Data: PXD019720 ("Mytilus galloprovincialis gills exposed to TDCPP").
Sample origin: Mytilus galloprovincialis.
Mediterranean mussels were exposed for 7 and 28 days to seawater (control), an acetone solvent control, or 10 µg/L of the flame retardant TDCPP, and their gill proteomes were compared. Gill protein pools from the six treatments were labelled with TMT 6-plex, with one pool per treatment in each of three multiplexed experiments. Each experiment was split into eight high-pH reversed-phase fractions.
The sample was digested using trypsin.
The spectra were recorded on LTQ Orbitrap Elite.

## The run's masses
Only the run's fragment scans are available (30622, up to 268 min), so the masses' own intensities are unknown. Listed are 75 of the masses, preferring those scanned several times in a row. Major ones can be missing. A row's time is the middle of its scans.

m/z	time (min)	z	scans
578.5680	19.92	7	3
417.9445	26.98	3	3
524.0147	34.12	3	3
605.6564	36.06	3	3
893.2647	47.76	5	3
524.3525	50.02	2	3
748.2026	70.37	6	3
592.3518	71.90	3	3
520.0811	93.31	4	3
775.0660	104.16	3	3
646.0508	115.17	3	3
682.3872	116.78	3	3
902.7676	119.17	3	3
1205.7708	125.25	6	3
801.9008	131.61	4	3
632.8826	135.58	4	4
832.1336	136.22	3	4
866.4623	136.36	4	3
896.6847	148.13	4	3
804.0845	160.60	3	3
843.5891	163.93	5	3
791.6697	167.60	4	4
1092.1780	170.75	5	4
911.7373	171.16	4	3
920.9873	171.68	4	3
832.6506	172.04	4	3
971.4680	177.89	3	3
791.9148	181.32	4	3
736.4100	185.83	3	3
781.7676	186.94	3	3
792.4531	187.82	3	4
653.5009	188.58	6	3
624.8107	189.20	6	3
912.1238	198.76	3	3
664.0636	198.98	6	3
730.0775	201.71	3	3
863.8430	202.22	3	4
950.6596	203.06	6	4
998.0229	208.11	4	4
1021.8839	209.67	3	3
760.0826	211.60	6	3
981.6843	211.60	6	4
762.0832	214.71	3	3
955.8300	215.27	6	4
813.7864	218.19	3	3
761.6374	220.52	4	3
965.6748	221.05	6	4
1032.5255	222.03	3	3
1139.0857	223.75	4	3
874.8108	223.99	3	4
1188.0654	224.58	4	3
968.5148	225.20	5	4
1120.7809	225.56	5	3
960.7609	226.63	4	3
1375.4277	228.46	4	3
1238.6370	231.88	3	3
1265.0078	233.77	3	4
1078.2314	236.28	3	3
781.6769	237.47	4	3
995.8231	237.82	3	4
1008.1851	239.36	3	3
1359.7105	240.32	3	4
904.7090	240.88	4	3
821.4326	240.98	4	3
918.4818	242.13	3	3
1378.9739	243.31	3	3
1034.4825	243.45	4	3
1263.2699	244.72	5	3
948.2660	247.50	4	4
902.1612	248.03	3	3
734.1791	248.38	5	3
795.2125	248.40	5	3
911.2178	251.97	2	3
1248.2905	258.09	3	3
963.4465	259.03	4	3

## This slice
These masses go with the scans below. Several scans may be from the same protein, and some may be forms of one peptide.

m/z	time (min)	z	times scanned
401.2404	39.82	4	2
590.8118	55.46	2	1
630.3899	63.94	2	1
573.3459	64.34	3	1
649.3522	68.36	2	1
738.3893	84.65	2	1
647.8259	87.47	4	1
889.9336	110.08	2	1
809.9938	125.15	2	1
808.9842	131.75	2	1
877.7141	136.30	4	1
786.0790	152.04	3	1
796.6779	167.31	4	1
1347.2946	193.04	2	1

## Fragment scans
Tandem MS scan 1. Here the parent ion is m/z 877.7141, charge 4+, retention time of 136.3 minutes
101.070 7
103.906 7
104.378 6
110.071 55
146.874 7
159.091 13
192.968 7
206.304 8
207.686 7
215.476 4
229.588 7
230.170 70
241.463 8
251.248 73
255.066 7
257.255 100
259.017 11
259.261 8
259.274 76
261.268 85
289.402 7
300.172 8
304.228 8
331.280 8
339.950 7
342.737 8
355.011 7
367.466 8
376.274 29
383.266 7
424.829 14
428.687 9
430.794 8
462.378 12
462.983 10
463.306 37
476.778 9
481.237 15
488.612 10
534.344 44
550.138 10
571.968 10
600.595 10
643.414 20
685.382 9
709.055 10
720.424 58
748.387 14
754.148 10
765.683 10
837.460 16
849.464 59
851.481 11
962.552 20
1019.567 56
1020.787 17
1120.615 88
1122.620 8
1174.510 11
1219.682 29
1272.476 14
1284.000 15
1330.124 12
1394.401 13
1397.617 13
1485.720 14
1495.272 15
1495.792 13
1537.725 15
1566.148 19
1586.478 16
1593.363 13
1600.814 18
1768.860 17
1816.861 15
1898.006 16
Candidate peptides:
* [TMT6plex]-SGNK[TMT6plex]FDETASLTEHGQQVTGIEWASK[TMT6plex]	high
Labelled peaks:
m/z 376.274: y1 +K[TMT6plex]
m/z 463.306: y2 +S
m/z 534.344: y3 +A
m/z 720.424: y4 +W
m/z 849.464: y5 +E
m/z 962.552: y6 +I
m/z 1019.567: y7 +G
m/z 1120.615: y8 +T
m/z 1219.682: y9 +V
m/z 748.387: b10(2+)
m/z 481.237: int(LTEH)
m/z 101.070: Q immonium
m/z 110.071: H immonium
m/z 159.091: W immonium
m/z 230.170: intact tag

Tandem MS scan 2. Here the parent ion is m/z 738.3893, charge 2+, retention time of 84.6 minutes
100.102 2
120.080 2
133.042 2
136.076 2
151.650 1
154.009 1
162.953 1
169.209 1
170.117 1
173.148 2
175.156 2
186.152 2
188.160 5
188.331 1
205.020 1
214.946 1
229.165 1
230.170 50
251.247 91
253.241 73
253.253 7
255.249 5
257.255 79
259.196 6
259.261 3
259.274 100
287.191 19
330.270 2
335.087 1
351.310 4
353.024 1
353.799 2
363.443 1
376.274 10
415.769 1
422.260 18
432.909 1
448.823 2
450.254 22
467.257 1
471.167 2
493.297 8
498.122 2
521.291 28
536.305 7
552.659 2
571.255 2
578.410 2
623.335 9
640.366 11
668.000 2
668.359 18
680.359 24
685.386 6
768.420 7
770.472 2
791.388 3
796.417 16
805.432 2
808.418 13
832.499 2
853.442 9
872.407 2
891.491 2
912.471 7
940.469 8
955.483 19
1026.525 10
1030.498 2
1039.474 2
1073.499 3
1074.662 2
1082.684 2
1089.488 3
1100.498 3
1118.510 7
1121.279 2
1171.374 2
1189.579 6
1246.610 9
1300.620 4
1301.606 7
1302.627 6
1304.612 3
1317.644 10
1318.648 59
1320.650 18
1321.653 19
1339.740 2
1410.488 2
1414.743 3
Candidate peptides:
* [TMT6plex]-GYAFQGSC[Carbamidomethyl]K[TMT6plex]	very high
Labelled peaks:
m/z 376.274: y1 +K[TMT6plex]
m/z 536.305: y2 +C[Carbamidomethyl]
m/z 623.335: y3 +S
m/z 680.359: y4 +G
m/z 808.418: y5 +Q
m/z 955.483: y6 +F
m/z 1026.525: y7 +A
m/z 1189.579: y8 +Y
m/z 287.191: b1 +[TMT6plex]-G
m/z 450.254: b2 +Y
m/z 521.291: b3 +A
m/z 668.359: b4 +F
m/z 796.417: b5 +Q
m/z 853.442: b6 +G
m/z 940.469: b7 +S
m/z 1100.498: b8 +C[Carbamidomethyl]
m/z 791.388: y5-17
m/z 259.196: a1
m/z 422.260: a2
m/z 493.297: a3
m/z 640.366: a4
m/z 768.420: a5
m/z 912.471: a7
m/z 120.080: F immonium
m/z 133.042: C(cam) immonium
m/z 136.076: Y immonium
m/z 230.170: intact tag

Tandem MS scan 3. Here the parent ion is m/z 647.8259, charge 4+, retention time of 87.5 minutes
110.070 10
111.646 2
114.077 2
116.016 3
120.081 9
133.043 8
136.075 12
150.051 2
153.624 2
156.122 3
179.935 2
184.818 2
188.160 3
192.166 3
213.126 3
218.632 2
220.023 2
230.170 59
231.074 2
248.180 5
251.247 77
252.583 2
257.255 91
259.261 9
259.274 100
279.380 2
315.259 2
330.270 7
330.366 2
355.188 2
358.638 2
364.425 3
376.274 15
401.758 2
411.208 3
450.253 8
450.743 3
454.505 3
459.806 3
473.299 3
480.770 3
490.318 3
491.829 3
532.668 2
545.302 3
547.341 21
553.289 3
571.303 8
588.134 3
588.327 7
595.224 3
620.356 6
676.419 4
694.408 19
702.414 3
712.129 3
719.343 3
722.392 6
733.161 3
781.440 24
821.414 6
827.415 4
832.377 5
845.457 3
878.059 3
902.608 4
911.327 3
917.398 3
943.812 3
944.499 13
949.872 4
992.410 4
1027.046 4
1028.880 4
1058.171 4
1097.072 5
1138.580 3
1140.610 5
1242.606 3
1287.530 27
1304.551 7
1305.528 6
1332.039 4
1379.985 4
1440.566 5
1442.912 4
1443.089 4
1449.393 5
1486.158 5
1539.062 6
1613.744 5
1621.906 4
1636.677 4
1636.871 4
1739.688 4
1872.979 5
Candidate peptides:
* [TMT6plex]-RSDC[Carbamidomethyl]TC[Carbamidomethyl]YDK[TMT6plex]YSFGNK[TMT6plex]	very high
Labelled peaks:
m/z 376.274: y1 +K[TMT6plex]
m/z 490.318: y2 +N
m/z 547.341: y3 +G
m/z 694.408: y4 +F
m/z 781.440: y5 +S
m/z 944.499: y6 +Y
m/z 473.299: b2 +[TMT6plex]-RS
m/z 588.327: b3 +D
m/z 1287.530: b8
m/z 571.303: b3-17
m/z 832.377: b5-17
m/z 992.410: b6-17
m/z 120.081: F immonium
m/z 133.043: C(cam) immonium
m/z 136.075: Y immonium
m/z 230.170: intact tag

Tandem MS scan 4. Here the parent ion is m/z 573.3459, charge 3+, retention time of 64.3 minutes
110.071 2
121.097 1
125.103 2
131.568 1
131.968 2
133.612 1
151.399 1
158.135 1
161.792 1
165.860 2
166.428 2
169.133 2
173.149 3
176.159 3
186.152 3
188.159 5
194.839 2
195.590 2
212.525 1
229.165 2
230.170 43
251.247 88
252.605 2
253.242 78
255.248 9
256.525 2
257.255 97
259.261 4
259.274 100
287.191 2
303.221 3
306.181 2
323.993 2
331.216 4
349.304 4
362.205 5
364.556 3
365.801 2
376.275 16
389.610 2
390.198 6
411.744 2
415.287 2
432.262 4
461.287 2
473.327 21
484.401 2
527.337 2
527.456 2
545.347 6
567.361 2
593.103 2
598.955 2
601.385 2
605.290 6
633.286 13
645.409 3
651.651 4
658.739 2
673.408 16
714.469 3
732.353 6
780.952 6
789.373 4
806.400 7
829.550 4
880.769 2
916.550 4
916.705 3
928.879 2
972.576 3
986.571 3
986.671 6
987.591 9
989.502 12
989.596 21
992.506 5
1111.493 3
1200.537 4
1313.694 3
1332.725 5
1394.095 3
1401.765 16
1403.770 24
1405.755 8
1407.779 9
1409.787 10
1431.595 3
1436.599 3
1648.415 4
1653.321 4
Candidate peptides:
* [TMT6plex]-C[Carbamidomethyl]NEVGK[TMT6plex]PVK[TMT6plex]	high
Labelled peaks:
m/z 376.275: y1 +K[TMT6plex]
m/z 986.671: y5
m/z 390.198: b1 +[TMT6plex]-C[Carbamidomethyl]
m/z 633.286: b3 +NE
m/z 732.353: b4 +V
m/z 789.373: b5 +G
m/z 362.205: a1
m/z 605.290: a3
m/z 230.170: intact tag

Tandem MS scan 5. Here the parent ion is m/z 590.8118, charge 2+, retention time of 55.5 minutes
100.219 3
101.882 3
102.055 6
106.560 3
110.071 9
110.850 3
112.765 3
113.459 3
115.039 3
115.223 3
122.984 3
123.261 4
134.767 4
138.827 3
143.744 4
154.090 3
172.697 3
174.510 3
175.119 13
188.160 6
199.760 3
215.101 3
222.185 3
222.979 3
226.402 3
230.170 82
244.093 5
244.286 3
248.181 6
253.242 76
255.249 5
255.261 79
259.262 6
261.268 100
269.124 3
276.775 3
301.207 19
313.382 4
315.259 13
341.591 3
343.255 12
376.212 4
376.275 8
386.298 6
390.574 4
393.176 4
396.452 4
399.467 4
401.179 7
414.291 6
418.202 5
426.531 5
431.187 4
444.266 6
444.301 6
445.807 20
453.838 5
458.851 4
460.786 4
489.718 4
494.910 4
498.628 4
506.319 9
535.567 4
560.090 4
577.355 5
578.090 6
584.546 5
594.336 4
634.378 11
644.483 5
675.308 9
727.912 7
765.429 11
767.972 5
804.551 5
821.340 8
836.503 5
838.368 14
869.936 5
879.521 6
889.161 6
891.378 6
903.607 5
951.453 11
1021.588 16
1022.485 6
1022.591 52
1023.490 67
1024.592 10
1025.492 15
Candidate peptides:
* [TMT6plex]-IYAGENER	high
Labelled peaks:
m/z 175.119: y1 +R
m/z 418.202: y3 +NE
m/z 675.308: y6 +AGE
m/z 838.368: y7 +Y
m/z 343.255: b1 +[TMT6plex]-I
m/z 506.319: b2 +Y
m/z 577.355: b3 +A
m/z 634.378: b4 +G
m/z 401.179: y3-17
m/z 821.340: y7-17
m/z 315.259: a1
m/z 102.055: E immonium
m/z 230.170: intact tag

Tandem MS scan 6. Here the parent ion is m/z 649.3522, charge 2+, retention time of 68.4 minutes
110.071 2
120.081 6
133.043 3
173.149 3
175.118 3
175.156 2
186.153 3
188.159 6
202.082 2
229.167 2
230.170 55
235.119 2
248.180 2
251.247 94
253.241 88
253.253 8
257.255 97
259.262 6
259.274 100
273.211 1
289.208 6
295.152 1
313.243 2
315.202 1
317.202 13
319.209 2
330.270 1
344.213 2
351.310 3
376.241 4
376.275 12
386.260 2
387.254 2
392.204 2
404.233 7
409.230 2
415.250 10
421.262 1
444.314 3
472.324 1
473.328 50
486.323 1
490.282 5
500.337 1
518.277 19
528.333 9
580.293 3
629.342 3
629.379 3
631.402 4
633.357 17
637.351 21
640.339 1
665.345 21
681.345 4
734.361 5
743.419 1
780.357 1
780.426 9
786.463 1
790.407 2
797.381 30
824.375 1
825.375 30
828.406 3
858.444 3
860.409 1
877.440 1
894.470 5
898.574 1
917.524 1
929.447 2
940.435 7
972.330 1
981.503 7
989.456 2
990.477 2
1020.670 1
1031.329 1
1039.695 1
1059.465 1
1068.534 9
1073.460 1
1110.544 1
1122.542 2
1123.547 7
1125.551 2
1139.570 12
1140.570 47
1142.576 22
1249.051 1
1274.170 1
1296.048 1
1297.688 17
Candidate peptides:
* [TMT6plex]-SSNFC[Carbamidomethyl]PK[TMT6plex]	very high
Labelled peaks:
m/z 376.275: y1 +K[TMT6plex]
m/z 473.328: y2 +P
m/z 633.357: y3 +C[Carbamidomethyl]
m/z 780.426: y4 +F
m/z 894.470: y5 +N
m/z 981.503: y6 +S
m/z 317.202: b1 +[TMT6plex]-S
m/z 404.233: b2 +S
m/z 518.277: b3 +N
m/z 665.345: b4 +F
m/z 825.375: b5 +C[Carbamidomethyl]
m/z 877.440: y5-17
m/z 289.208: a1
m/z 376.241: a2
m/z 490.282: a3
m/z 637.351: a4
m/z 797.381: a5
m/z 1297.688: parent
m/z 120.081: F immonium
m/z 133.043: C(cam) immonium
m/z 230.170: intact tag
Further peaks fit a co-eluting peptide: [TMT6plex]-NAITNDC[Carbamidomethyl]TFTGNPHR/3 at m/z 649.65, with y1 175.118, y3 409.230, b2 415.250, b3 528.333, y5 580.293, b4 629.379, y6 681.345, b5 743.419, y7 828.406

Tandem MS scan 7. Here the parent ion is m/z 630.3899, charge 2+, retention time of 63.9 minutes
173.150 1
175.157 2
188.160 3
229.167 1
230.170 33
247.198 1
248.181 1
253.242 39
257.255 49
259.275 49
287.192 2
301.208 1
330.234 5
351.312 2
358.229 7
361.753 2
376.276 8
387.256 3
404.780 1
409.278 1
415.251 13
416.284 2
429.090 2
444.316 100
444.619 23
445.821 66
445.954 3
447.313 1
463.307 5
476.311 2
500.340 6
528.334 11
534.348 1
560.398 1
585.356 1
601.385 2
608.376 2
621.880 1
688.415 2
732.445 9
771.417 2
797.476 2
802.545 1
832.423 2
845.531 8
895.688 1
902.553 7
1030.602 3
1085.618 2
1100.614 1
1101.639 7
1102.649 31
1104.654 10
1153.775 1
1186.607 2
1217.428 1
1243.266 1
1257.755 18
Candidate peptides:
* [TMT6plex]-QGITPASK[TMT6plex]	very high
Labelled peaks:
m/z 376.276: y1 +K[TMT6plex]
m/z 463.307: y2 +S
m/z 534.348: y3 +A
m/z 732.445: y5 +TP
m/z 845.531: y6 +I
m/z 902.553: y7 +G
m/z 358.229: b1 +[TMT6plex]-Q
m/z 415.251: b2 +G
m/z 528.334: b3 +I
m/z 797.476: b6 +TPA
m/z 330.234: a1
m/z 387.256: a2
m/z 500.340: a3
m/z 621.880: parent-17(2+)
m/z 230.170: intact tag

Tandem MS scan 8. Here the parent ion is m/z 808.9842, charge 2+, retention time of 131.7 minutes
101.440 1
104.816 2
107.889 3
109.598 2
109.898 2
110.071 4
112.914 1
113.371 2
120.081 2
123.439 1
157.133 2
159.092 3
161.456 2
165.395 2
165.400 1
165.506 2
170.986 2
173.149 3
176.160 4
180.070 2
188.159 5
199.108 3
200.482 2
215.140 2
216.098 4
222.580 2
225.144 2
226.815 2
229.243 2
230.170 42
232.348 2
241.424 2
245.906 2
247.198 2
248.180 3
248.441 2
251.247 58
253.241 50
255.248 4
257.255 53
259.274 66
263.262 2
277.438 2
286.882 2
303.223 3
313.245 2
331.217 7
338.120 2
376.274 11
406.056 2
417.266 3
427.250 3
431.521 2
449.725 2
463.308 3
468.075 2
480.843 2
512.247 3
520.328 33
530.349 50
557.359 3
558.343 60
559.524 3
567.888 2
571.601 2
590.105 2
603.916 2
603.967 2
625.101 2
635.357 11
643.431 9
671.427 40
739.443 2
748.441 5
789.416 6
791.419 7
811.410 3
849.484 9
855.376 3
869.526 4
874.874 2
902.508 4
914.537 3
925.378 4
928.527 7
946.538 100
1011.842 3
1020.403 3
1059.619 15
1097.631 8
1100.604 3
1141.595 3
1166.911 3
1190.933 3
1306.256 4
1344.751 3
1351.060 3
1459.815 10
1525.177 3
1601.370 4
Candidate peptides:
* [TMT6plex]-TNIIPTIDGSK[TMT6plex]	very high
Labelled peaks:
m/z 376.274: y1 +K[TMT6plex]
m/z 463.308: y2 +S
m/z 520.328: y3 +G
m/z 635.357: y4 +D
m/z 748.441: y5 +I
m/z 849.484: y6 +T
m/z 946.538: y7 +P
m/z 1059.619: y8 +I
m/z 331.217: b1 +[TMT6plex]-T
m/z 558.343: b3 +NI
m/z 671.427: b4 +I
m/z 869.526: b6 +PT
m/z 1097.631: b8 +ID
m/z 928.527: y7-18
m/z 427.250: b2-18
m/z 303.223: a1
m/z 417.266: a2
m/z 530.349: a3
m/z 643.431: a4
m/z 199.108: int(PT)
m/z 215.140: int(TI)
m/z 230.170: intact tag

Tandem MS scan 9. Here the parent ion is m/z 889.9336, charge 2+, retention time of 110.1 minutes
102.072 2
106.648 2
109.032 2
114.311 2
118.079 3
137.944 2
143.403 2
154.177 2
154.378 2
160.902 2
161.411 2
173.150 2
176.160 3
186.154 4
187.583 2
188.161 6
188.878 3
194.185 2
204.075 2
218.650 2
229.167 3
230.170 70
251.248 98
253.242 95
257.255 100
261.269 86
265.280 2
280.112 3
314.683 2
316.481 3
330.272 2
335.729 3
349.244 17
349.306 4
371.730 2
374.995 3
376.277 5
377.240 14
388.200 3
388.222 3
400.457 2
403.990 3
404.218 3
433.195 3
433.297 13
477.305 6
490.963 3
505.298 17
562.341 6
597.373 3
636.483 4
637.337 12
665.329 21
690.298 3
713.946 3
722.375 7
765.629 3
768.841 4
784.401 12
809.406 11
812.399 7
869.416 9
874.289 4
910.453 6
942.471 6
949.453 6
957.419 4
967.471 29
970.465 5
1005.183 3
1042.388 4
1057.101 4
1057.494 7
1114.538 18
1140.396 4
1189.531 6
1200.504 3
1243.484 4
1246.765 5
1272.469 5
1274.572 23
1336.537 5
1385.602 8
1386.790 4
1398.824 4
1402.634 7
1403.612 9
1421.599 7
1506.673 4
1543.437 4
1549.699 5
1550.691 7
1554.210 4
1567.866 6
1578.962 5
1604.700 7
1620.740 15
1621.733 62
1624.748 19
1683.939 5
Candidate peptides:
* [TMT6plex]-FQC[Carbamidomethyl]FGTSC[Carbamidomethyl]EGK[TMT6plex]	very high
Labelled peaks:
m/z 376.277: y1 +K[TMT6plex]
m/z 433.297: y2 +G
m/z 562.341: y3 +E
m/z 722.375: y4 +C[Carbamidomethyl]
m/z 809.406: y5 +S
m/z 910.453: y6 +T
m/z 967.471: y7 +G
m/z 1114.538: y8 +F
m/z 1274.572: y9 +C[Carbamidomethyl]
m/z 1402.634: y10 +Q
m/z 377.240: b1 +[TMT6plex]-F
m/z 505.298: b2 +Q
m/z 665.329: b3 +C[Carbamidomethyl]
m/z 812.399: b4 +F
m/z 869.416: b5 +G
m/z 970.465: b6 +T
m/z 1057.494: b7 +S
m/z 949.453: y7-18
m/z 1200.504: b8-17
m/z 349.244: a1
m/z 477.305: a2
m/z 637.337: a3
m/z 784.401: a4
m/z 942.471: a6
m/z 230.170: intact tag

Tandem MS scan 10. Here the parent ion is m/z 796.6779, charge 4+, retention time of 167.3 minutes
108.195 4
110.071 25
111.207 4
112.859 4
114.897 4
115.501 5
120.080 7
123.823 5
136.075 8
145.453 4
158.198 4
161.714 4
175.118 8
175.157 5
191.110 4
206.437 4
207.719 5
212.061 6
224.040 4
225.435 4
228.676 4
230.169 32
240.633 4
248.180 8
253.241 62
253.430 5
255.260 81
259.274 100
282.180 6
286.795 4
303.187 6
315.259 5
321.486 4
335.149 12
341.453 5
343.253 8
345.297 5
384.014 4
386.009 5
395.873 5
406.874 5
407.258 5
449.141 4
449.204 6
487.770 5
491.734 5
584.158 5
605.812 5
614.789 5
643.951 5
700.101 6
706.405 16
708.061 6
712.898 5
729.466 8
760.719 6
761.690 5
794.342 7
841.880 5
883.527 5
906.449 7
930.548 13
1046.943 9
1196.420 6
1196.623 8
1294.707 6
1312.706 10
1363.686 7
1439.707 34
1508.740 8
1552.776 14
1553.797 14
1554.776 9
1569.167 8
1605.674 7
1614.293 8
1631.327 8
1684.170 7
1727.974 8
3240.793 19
Candidate peptides:
* [TMT6plex]-LK[TMT6plex]WAEASC[Carbamidomethyl]NIINEDLFK[TMT6plex]EC[Carbamidomethyl]R	high
Labelled peaks:
m/z 175.118: y1 +R
m/z 335.149: y2 +C[Carbamidomethyl]
m/z 1196.623: y7
m/z 1439.707: y9 +NE
m/z 343.253: b1 +[TMT6plex]-L
m/z 315.259: a1
m/z 120.080: F immonium
m/z 230.169: intact tag

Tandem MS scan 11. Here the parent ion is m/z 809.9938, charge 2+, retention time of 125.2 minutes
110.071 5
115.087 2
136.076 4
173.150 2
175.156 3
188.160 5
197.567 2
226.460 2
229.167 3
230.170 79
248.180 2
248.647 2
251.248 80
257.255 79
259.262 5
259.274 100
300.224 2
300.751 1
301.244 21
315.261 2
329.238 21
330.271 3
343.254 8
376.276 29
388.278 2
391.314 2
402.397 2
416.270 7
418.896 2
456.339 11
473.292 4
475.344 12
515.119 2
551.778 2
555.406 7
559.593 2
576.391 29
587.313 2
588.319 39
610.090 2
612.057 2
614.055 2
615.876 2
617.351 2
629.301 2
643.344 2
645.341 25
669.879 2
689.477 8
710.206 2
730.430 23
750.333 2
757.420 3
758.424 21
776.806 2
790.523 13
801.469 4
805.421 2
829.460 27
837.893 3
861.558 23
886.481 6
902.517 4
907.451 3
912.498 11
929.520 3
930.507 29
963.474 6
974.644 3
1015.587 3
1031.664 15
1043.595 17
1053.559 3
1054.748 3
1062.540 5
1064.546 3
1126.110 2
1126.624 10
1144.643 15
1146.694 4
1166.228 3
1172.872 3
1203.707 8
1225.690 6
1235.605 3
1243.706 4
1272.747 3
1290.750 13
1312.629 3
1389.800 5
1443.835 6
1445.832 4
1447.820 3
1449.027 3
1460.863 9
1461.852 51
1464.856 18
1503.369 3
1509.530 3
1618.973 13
Candidate peptides:
* [TMT6plex]-VSGDGIATITVK[TMT6plex]	very high
Labelled peaks:
m/z 376.276: y1 +K[TMT6plex]
m/z 475.344: y2 +V
m/z 576.391: y3 +T
m/z 689.477: y4 +I
m/z 790.523: y5 +T
m/z 861.558: y6 +A
m/z 974.644: y7 +I
m/z 1031.664: y8 +G
m/z 1146.694: y9 +D
m/z 1203.707: y10 +G
m/z 1290.750: y11 +S
m/z 329.238: b1 +[TMT6plex]-V
m/z 416.270: b2 +S
m/z 473.292: b3 +G
m/z 588.319: b4 +D
m/z 645.341: b5 +G
m/z 758.424: b6 +I
m/z 829.460: b7 +A
m/z 930.507: b8 +T
m/z 1043.595: b9 +I
m/z 1144.643: b10 +T
m/z 1243.706: b11 +V
m/z 1272.747: y11-18
m/z 912.498: b8-18
m/z 1126.624: b10-18
m/z 1225.690: b11-18
m/z 301.244: a1
m/z 388.278: a2
m/z 730.430: a6
m/z 801.469: a7
m/z 902.517: a8
m/z 1618.973: parent
m/z 230.170: intact tag

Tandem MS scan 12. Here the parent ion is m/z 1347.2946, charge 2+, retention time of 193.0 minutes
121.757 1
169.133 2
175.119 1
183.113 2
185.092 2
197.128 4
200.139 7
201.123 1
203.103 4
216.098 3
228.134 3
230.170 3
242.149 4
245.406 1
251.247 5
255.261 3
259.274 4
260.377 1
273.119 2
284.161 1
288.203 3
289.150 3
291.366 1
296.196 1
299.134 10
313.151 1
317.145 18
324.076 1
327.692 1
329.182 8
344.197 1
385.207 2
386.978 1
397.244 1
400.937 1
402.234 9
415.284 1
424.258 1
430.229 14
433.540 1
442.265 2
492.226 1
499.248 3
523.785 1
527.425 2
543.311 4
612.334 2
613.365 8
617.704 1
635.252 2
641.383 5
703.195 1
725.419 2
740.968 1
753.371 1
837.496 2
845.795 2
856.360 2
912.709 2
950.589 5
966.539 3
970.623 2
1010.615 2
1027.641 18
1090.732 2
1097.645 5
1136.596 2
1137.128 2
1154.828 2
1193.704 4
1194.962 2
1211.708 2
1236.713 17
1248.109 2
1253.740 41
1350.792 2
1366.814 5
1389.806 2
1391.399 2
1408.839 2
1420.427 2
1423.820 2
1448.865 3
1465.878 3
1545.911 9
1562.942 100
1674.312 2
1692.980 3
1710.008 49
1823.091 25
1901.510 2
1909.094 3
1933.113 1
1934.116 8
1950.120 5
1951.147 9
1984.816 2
Candidate peptides:
* TTNIISIQLFPVIPEGK[TMT6plex]PVELR	very high
Labelled peaks:
m/z 175.119: y1 +R
m/z 288.203: y2 +L
m/z 613.365: y5 +PVE
m/z 970.623: y6 +K[TMT6plex]
m/z 1027.641: y7 +G
m/z 1253.740: y9 +PE
m/z 1366.814: y10 +I
m/z 1465.878: y11 +V
m/z 1562.942: y12 +P
m/z 1710.008: y13 +F
m/z 1823.091: y14 +L
m/z 1951.147: y15 +Q
m/z 203.103: b2 +TT
m/z 317.145: b3 +N
m/z 430.229: b4 +I
m/z 543.311: b5 +I
m/z 1010.615: y7-17
m/z 1236.713: y9-17
m/z 1448.865: y11-17
m/z 1545.911: y12-17
m/z 1692.980: y13-17
m/z 1934.116: y15-17
m/z 185.092: b2-18
m/z 299.134: b3-18
m/z 612.334: b6-18
m/z 725.419: b7-18
m/z 1423.820: b13-17
m/z 289.150: a3
m/z 402.234: a4
m/z 169.133: int(PV-28)
m/z 183.113: int(IS-18)
m/z 197.128: int(PV)
m/z 200.139: int(NI-28)
m/z 201.123: int(IS)
m/z 216.098: int(TN)
m/z 228.134: int(NI)
m/z 242.149: int(IQ)
m/z 329.182: int(TNI)
m/z 344.197: int(FPV)
m/z 415.284: int(GK[TMT6plex])
m/z 442.265: int(TNII)
m/z 641.383: int(PEGK[TMT6plex])
m/z 837.496: int(PEGK[TMT6plex]PV)
m/z 230.170: intact tag

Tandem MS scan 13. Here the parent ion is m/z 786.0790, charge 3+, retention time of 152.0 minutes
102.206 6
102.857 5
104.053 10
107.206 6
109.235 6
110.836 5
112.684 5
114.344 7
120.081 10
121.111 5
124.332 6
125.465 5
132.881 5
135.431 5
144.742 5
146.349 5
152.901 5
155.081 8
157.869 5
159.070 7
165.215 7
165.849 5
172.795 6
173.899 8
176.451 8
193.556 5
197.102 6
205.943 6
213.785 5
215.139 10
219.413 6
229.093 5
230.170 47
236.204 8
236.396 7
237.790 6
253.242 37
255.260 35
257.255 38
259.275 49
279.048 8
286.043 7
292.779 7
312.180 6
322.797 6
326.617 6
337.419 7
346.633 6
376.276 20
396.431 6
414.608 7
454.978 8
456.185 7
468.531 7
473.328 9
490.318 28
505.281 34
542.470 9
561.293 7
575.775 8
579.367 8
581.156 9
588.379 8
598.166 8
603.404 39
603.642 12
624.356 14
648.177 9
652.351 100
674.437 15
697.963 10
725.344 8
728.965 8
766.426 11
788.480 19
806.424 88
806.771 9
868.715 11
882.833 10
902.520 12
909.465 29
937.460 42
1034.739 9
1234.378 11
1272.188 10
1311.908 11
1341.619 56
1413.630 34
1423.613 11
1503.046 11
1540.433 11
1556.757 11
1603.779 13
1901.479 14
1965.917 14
Candidate peptides:
* [TMT6plex]-TSSFPGMSTTDINNALNK[TMT6plex]	very high
Labelled peaks:
m/z 376.276: y1 +K[TMT6plex]
m/z 490.318: y2 +N
m/z 603.404: y3 +L
m/z 674.437: y4 +A
m/z 788.480: y5 +N
m/z 902.520: y6 +N
m/z 505.281: b3 +[TMT6plex]-TSS
m/z 652.351: b4 +F
m/z 806.424: b6 +PG
m/z 937.460: b7 +M
m/z 1341.619: b11
m/z 624.356: a4
m/z 909.465: a7
m/z 104.053: M immonium
m/z 120.081: F immonium
m/z 230.170: intact tag

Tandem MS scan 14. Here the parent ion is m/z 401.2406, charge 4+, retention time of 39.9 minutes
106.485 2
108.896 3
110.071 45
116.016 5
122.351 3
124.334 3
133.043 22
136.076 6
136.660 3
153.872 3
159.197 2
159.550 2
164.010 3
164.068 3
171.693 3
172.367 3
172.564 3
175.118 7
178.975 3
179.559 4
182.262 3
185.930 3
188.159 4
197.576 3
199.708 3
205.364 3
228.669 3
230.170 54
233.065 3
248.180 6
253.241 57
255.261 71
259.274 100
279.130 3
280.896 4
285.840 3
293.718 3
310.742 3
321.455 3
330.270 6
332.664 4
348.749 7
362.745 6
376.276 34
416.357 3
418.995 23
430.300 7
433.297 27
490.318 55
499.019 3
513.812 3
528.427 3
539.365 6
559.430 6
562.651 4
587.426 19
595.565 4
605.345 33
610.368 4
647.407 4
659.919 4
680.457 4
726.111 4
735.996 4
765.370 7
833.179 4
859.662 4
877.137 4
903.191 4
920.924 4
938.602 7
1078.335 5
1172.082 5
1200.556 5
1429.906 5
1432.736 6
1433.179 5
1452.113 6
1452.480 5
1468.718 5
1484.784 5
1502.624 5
Candidate peptides:
* [TMT6plex]-K[TMT6plex]HLC[Carbamidomethyl]DGGK[TMT6plex]	very high
Labelled peaks:
m/z 376.276: y1 +K[TMT6plex]
m/z 433.297: y2 +G
m/z 490.318: y3 +G
m/z 605.345: y4 +D
m/z 765.370: y5 +C[Carbamidomethyl]
m/z 587.426: b1 +[TMT6plex]-K[TMT6plex]
m/z 362.745: b2(2+) +H
m/z 559.430: a1
m/z 110.071: H immonium
m/z 133.043: C(cam) immonium
m/z 230.170: intact tag

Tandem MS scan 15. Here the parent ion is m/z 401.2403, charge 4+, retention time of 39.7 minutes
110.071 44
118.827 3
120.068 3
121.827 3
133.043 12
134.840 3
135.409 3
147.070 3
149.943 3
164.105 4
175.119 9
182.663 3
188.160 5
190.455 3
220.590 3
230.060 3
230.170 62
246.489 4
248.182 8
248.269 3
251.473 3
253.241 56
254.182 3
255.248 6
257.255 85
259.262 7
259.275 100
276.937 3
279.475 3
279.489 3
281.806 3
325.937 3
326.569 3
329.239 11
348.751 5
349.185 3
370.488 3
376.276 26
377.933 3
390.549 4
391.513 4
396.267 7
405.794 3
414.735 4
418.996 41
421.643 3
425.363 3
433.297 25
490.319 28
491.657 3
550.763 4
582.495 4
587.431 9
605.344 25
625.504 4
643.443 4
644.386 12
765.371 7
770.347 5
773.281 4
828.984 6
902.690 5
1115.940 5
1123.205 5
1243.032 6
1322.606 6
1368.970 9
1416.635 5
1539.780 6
Same precursor as scan 14 and at about the same time. Shared peaks include that scan's b1, y1, y2, y3, y4 and y5.
Candidate peptides:
* [TMT6plex]-K[TMT6plex]HLC[Carbamidomethyl]DGGK[TMT6plex]	very high
Labelled peaks:
m/z 376.276: y1 +K[TMT6plex]
m/z 433.297: y2 +G
m/z 490.319: y3 +G
m/z 605.344: y4 +D
m/z 765.371: y5 +C[Carbamidomethyl]
m/z 587.431: b1 +[TMT6plex]-K[TMT6plex]
m/z 390.549: b6(3+)
m/z 110.071: H immonium
m/z 133.043: C(cam) immonium
m/z 230.170: intact tag

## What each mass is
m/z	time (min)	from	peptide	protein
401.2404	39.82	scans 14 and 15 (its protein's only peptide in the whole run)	[TMT6plex]-K[TMT6plex]HLC[Carbamidomethyl]DGGK[TMT6plex]	Sulfotransferase domain-containing protein (A0A8B6FJM3) (rests on one peptide)
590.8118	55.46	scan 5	[TMT6plex]-IYAGENER	SCO-spondin (A0A8B6DPQ0)
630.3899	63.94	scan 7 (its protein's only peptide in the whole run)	[TMT6plex]-QGITPASK[TMT6plex]	DNA helicase (A0A8B6G8E2) (rests on one peptide)
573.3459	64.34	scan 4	[TMT6plex]-C[Carbamidomethyl]NEVGK[TMT6plex]PVK[TMT6plex]	SCO-spondin (A0A8B6DPQ0)
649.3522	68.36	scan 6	[TMT6plex]-SSNFC[Carbamidomethyl]PK[TMT6plex]	SCO-spondin (A0A8B6DPQ0)
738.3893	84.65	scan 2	[TMT6plex]-GYAFQGSC[Carbamidomethyl]K[TMT6plex]	SCO-spondin (A0A8B6DPQ0)
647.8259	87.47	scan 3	[TMT6plex]-RSDC[Carbamidomethyl]TC[Carbamidomethyl]YDK[TMT6plex]YSFGNK[TMT6plex]	SCO-spondin (A0A8B6DPQ0)
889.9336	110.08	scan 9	[TMT6plex]-FQC[Carbamidomethyl]FGTSC[Carbamidomethyl]EGK[TMT6plex]	SCO-spondin (A0A8B6DPQ0)
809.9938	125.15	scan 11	[TMT6plex]-VSGDGIATITVK[TMT6plex]	SCO-spondin (A0A8B6DPQ0)
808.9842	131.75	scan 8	[TMT6plex]-TNIIPTIDGSK[TMT6plex]	SCO-spondin (A0A8B6DPQ0)
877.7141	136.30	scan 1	[TMT6plex]-SGNK[TMT6plex]FDETASLTEHGQQVTGIEWASK[TMT6plex]	Arp2/3 complex 41 kDa subunit (A0A8B6FA18)
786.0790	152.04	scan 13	[TMT6plex]-TSSFPGMSTTDINNALNK[TMT6plex]	SCO-spondin (A0A8B6DPQ0)
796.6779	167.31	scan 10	[TMT6plex]-LK[TMT6plex]WAEASC[Carbamidomethyl]NIINEDLFK[TMT6plex]EC[Carbamidomethyl]R	SCO-spondin (A0A8B6DPQ0)
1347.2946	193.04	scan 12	TTNIISIQLFPVIPEGK[TMT6plex]PVELR	SCO-spondin (A0A8B6DPQ0)

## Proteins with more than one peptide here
- Scans 2, 3, 4, 5, 6, 8, 9, 10, 11, 12 and 13: 11 peptides of SCO-spondin (MGAL_10B040589, A0A8B6DPQ0). These scans cover residues 66-83, 156-163, 493-499, 945-959, 1106-1114, 1281-1300, 1344-1352, 1453-1463, 1959-1969, 2171-2182 and 2730-2751 of its 4032 residues.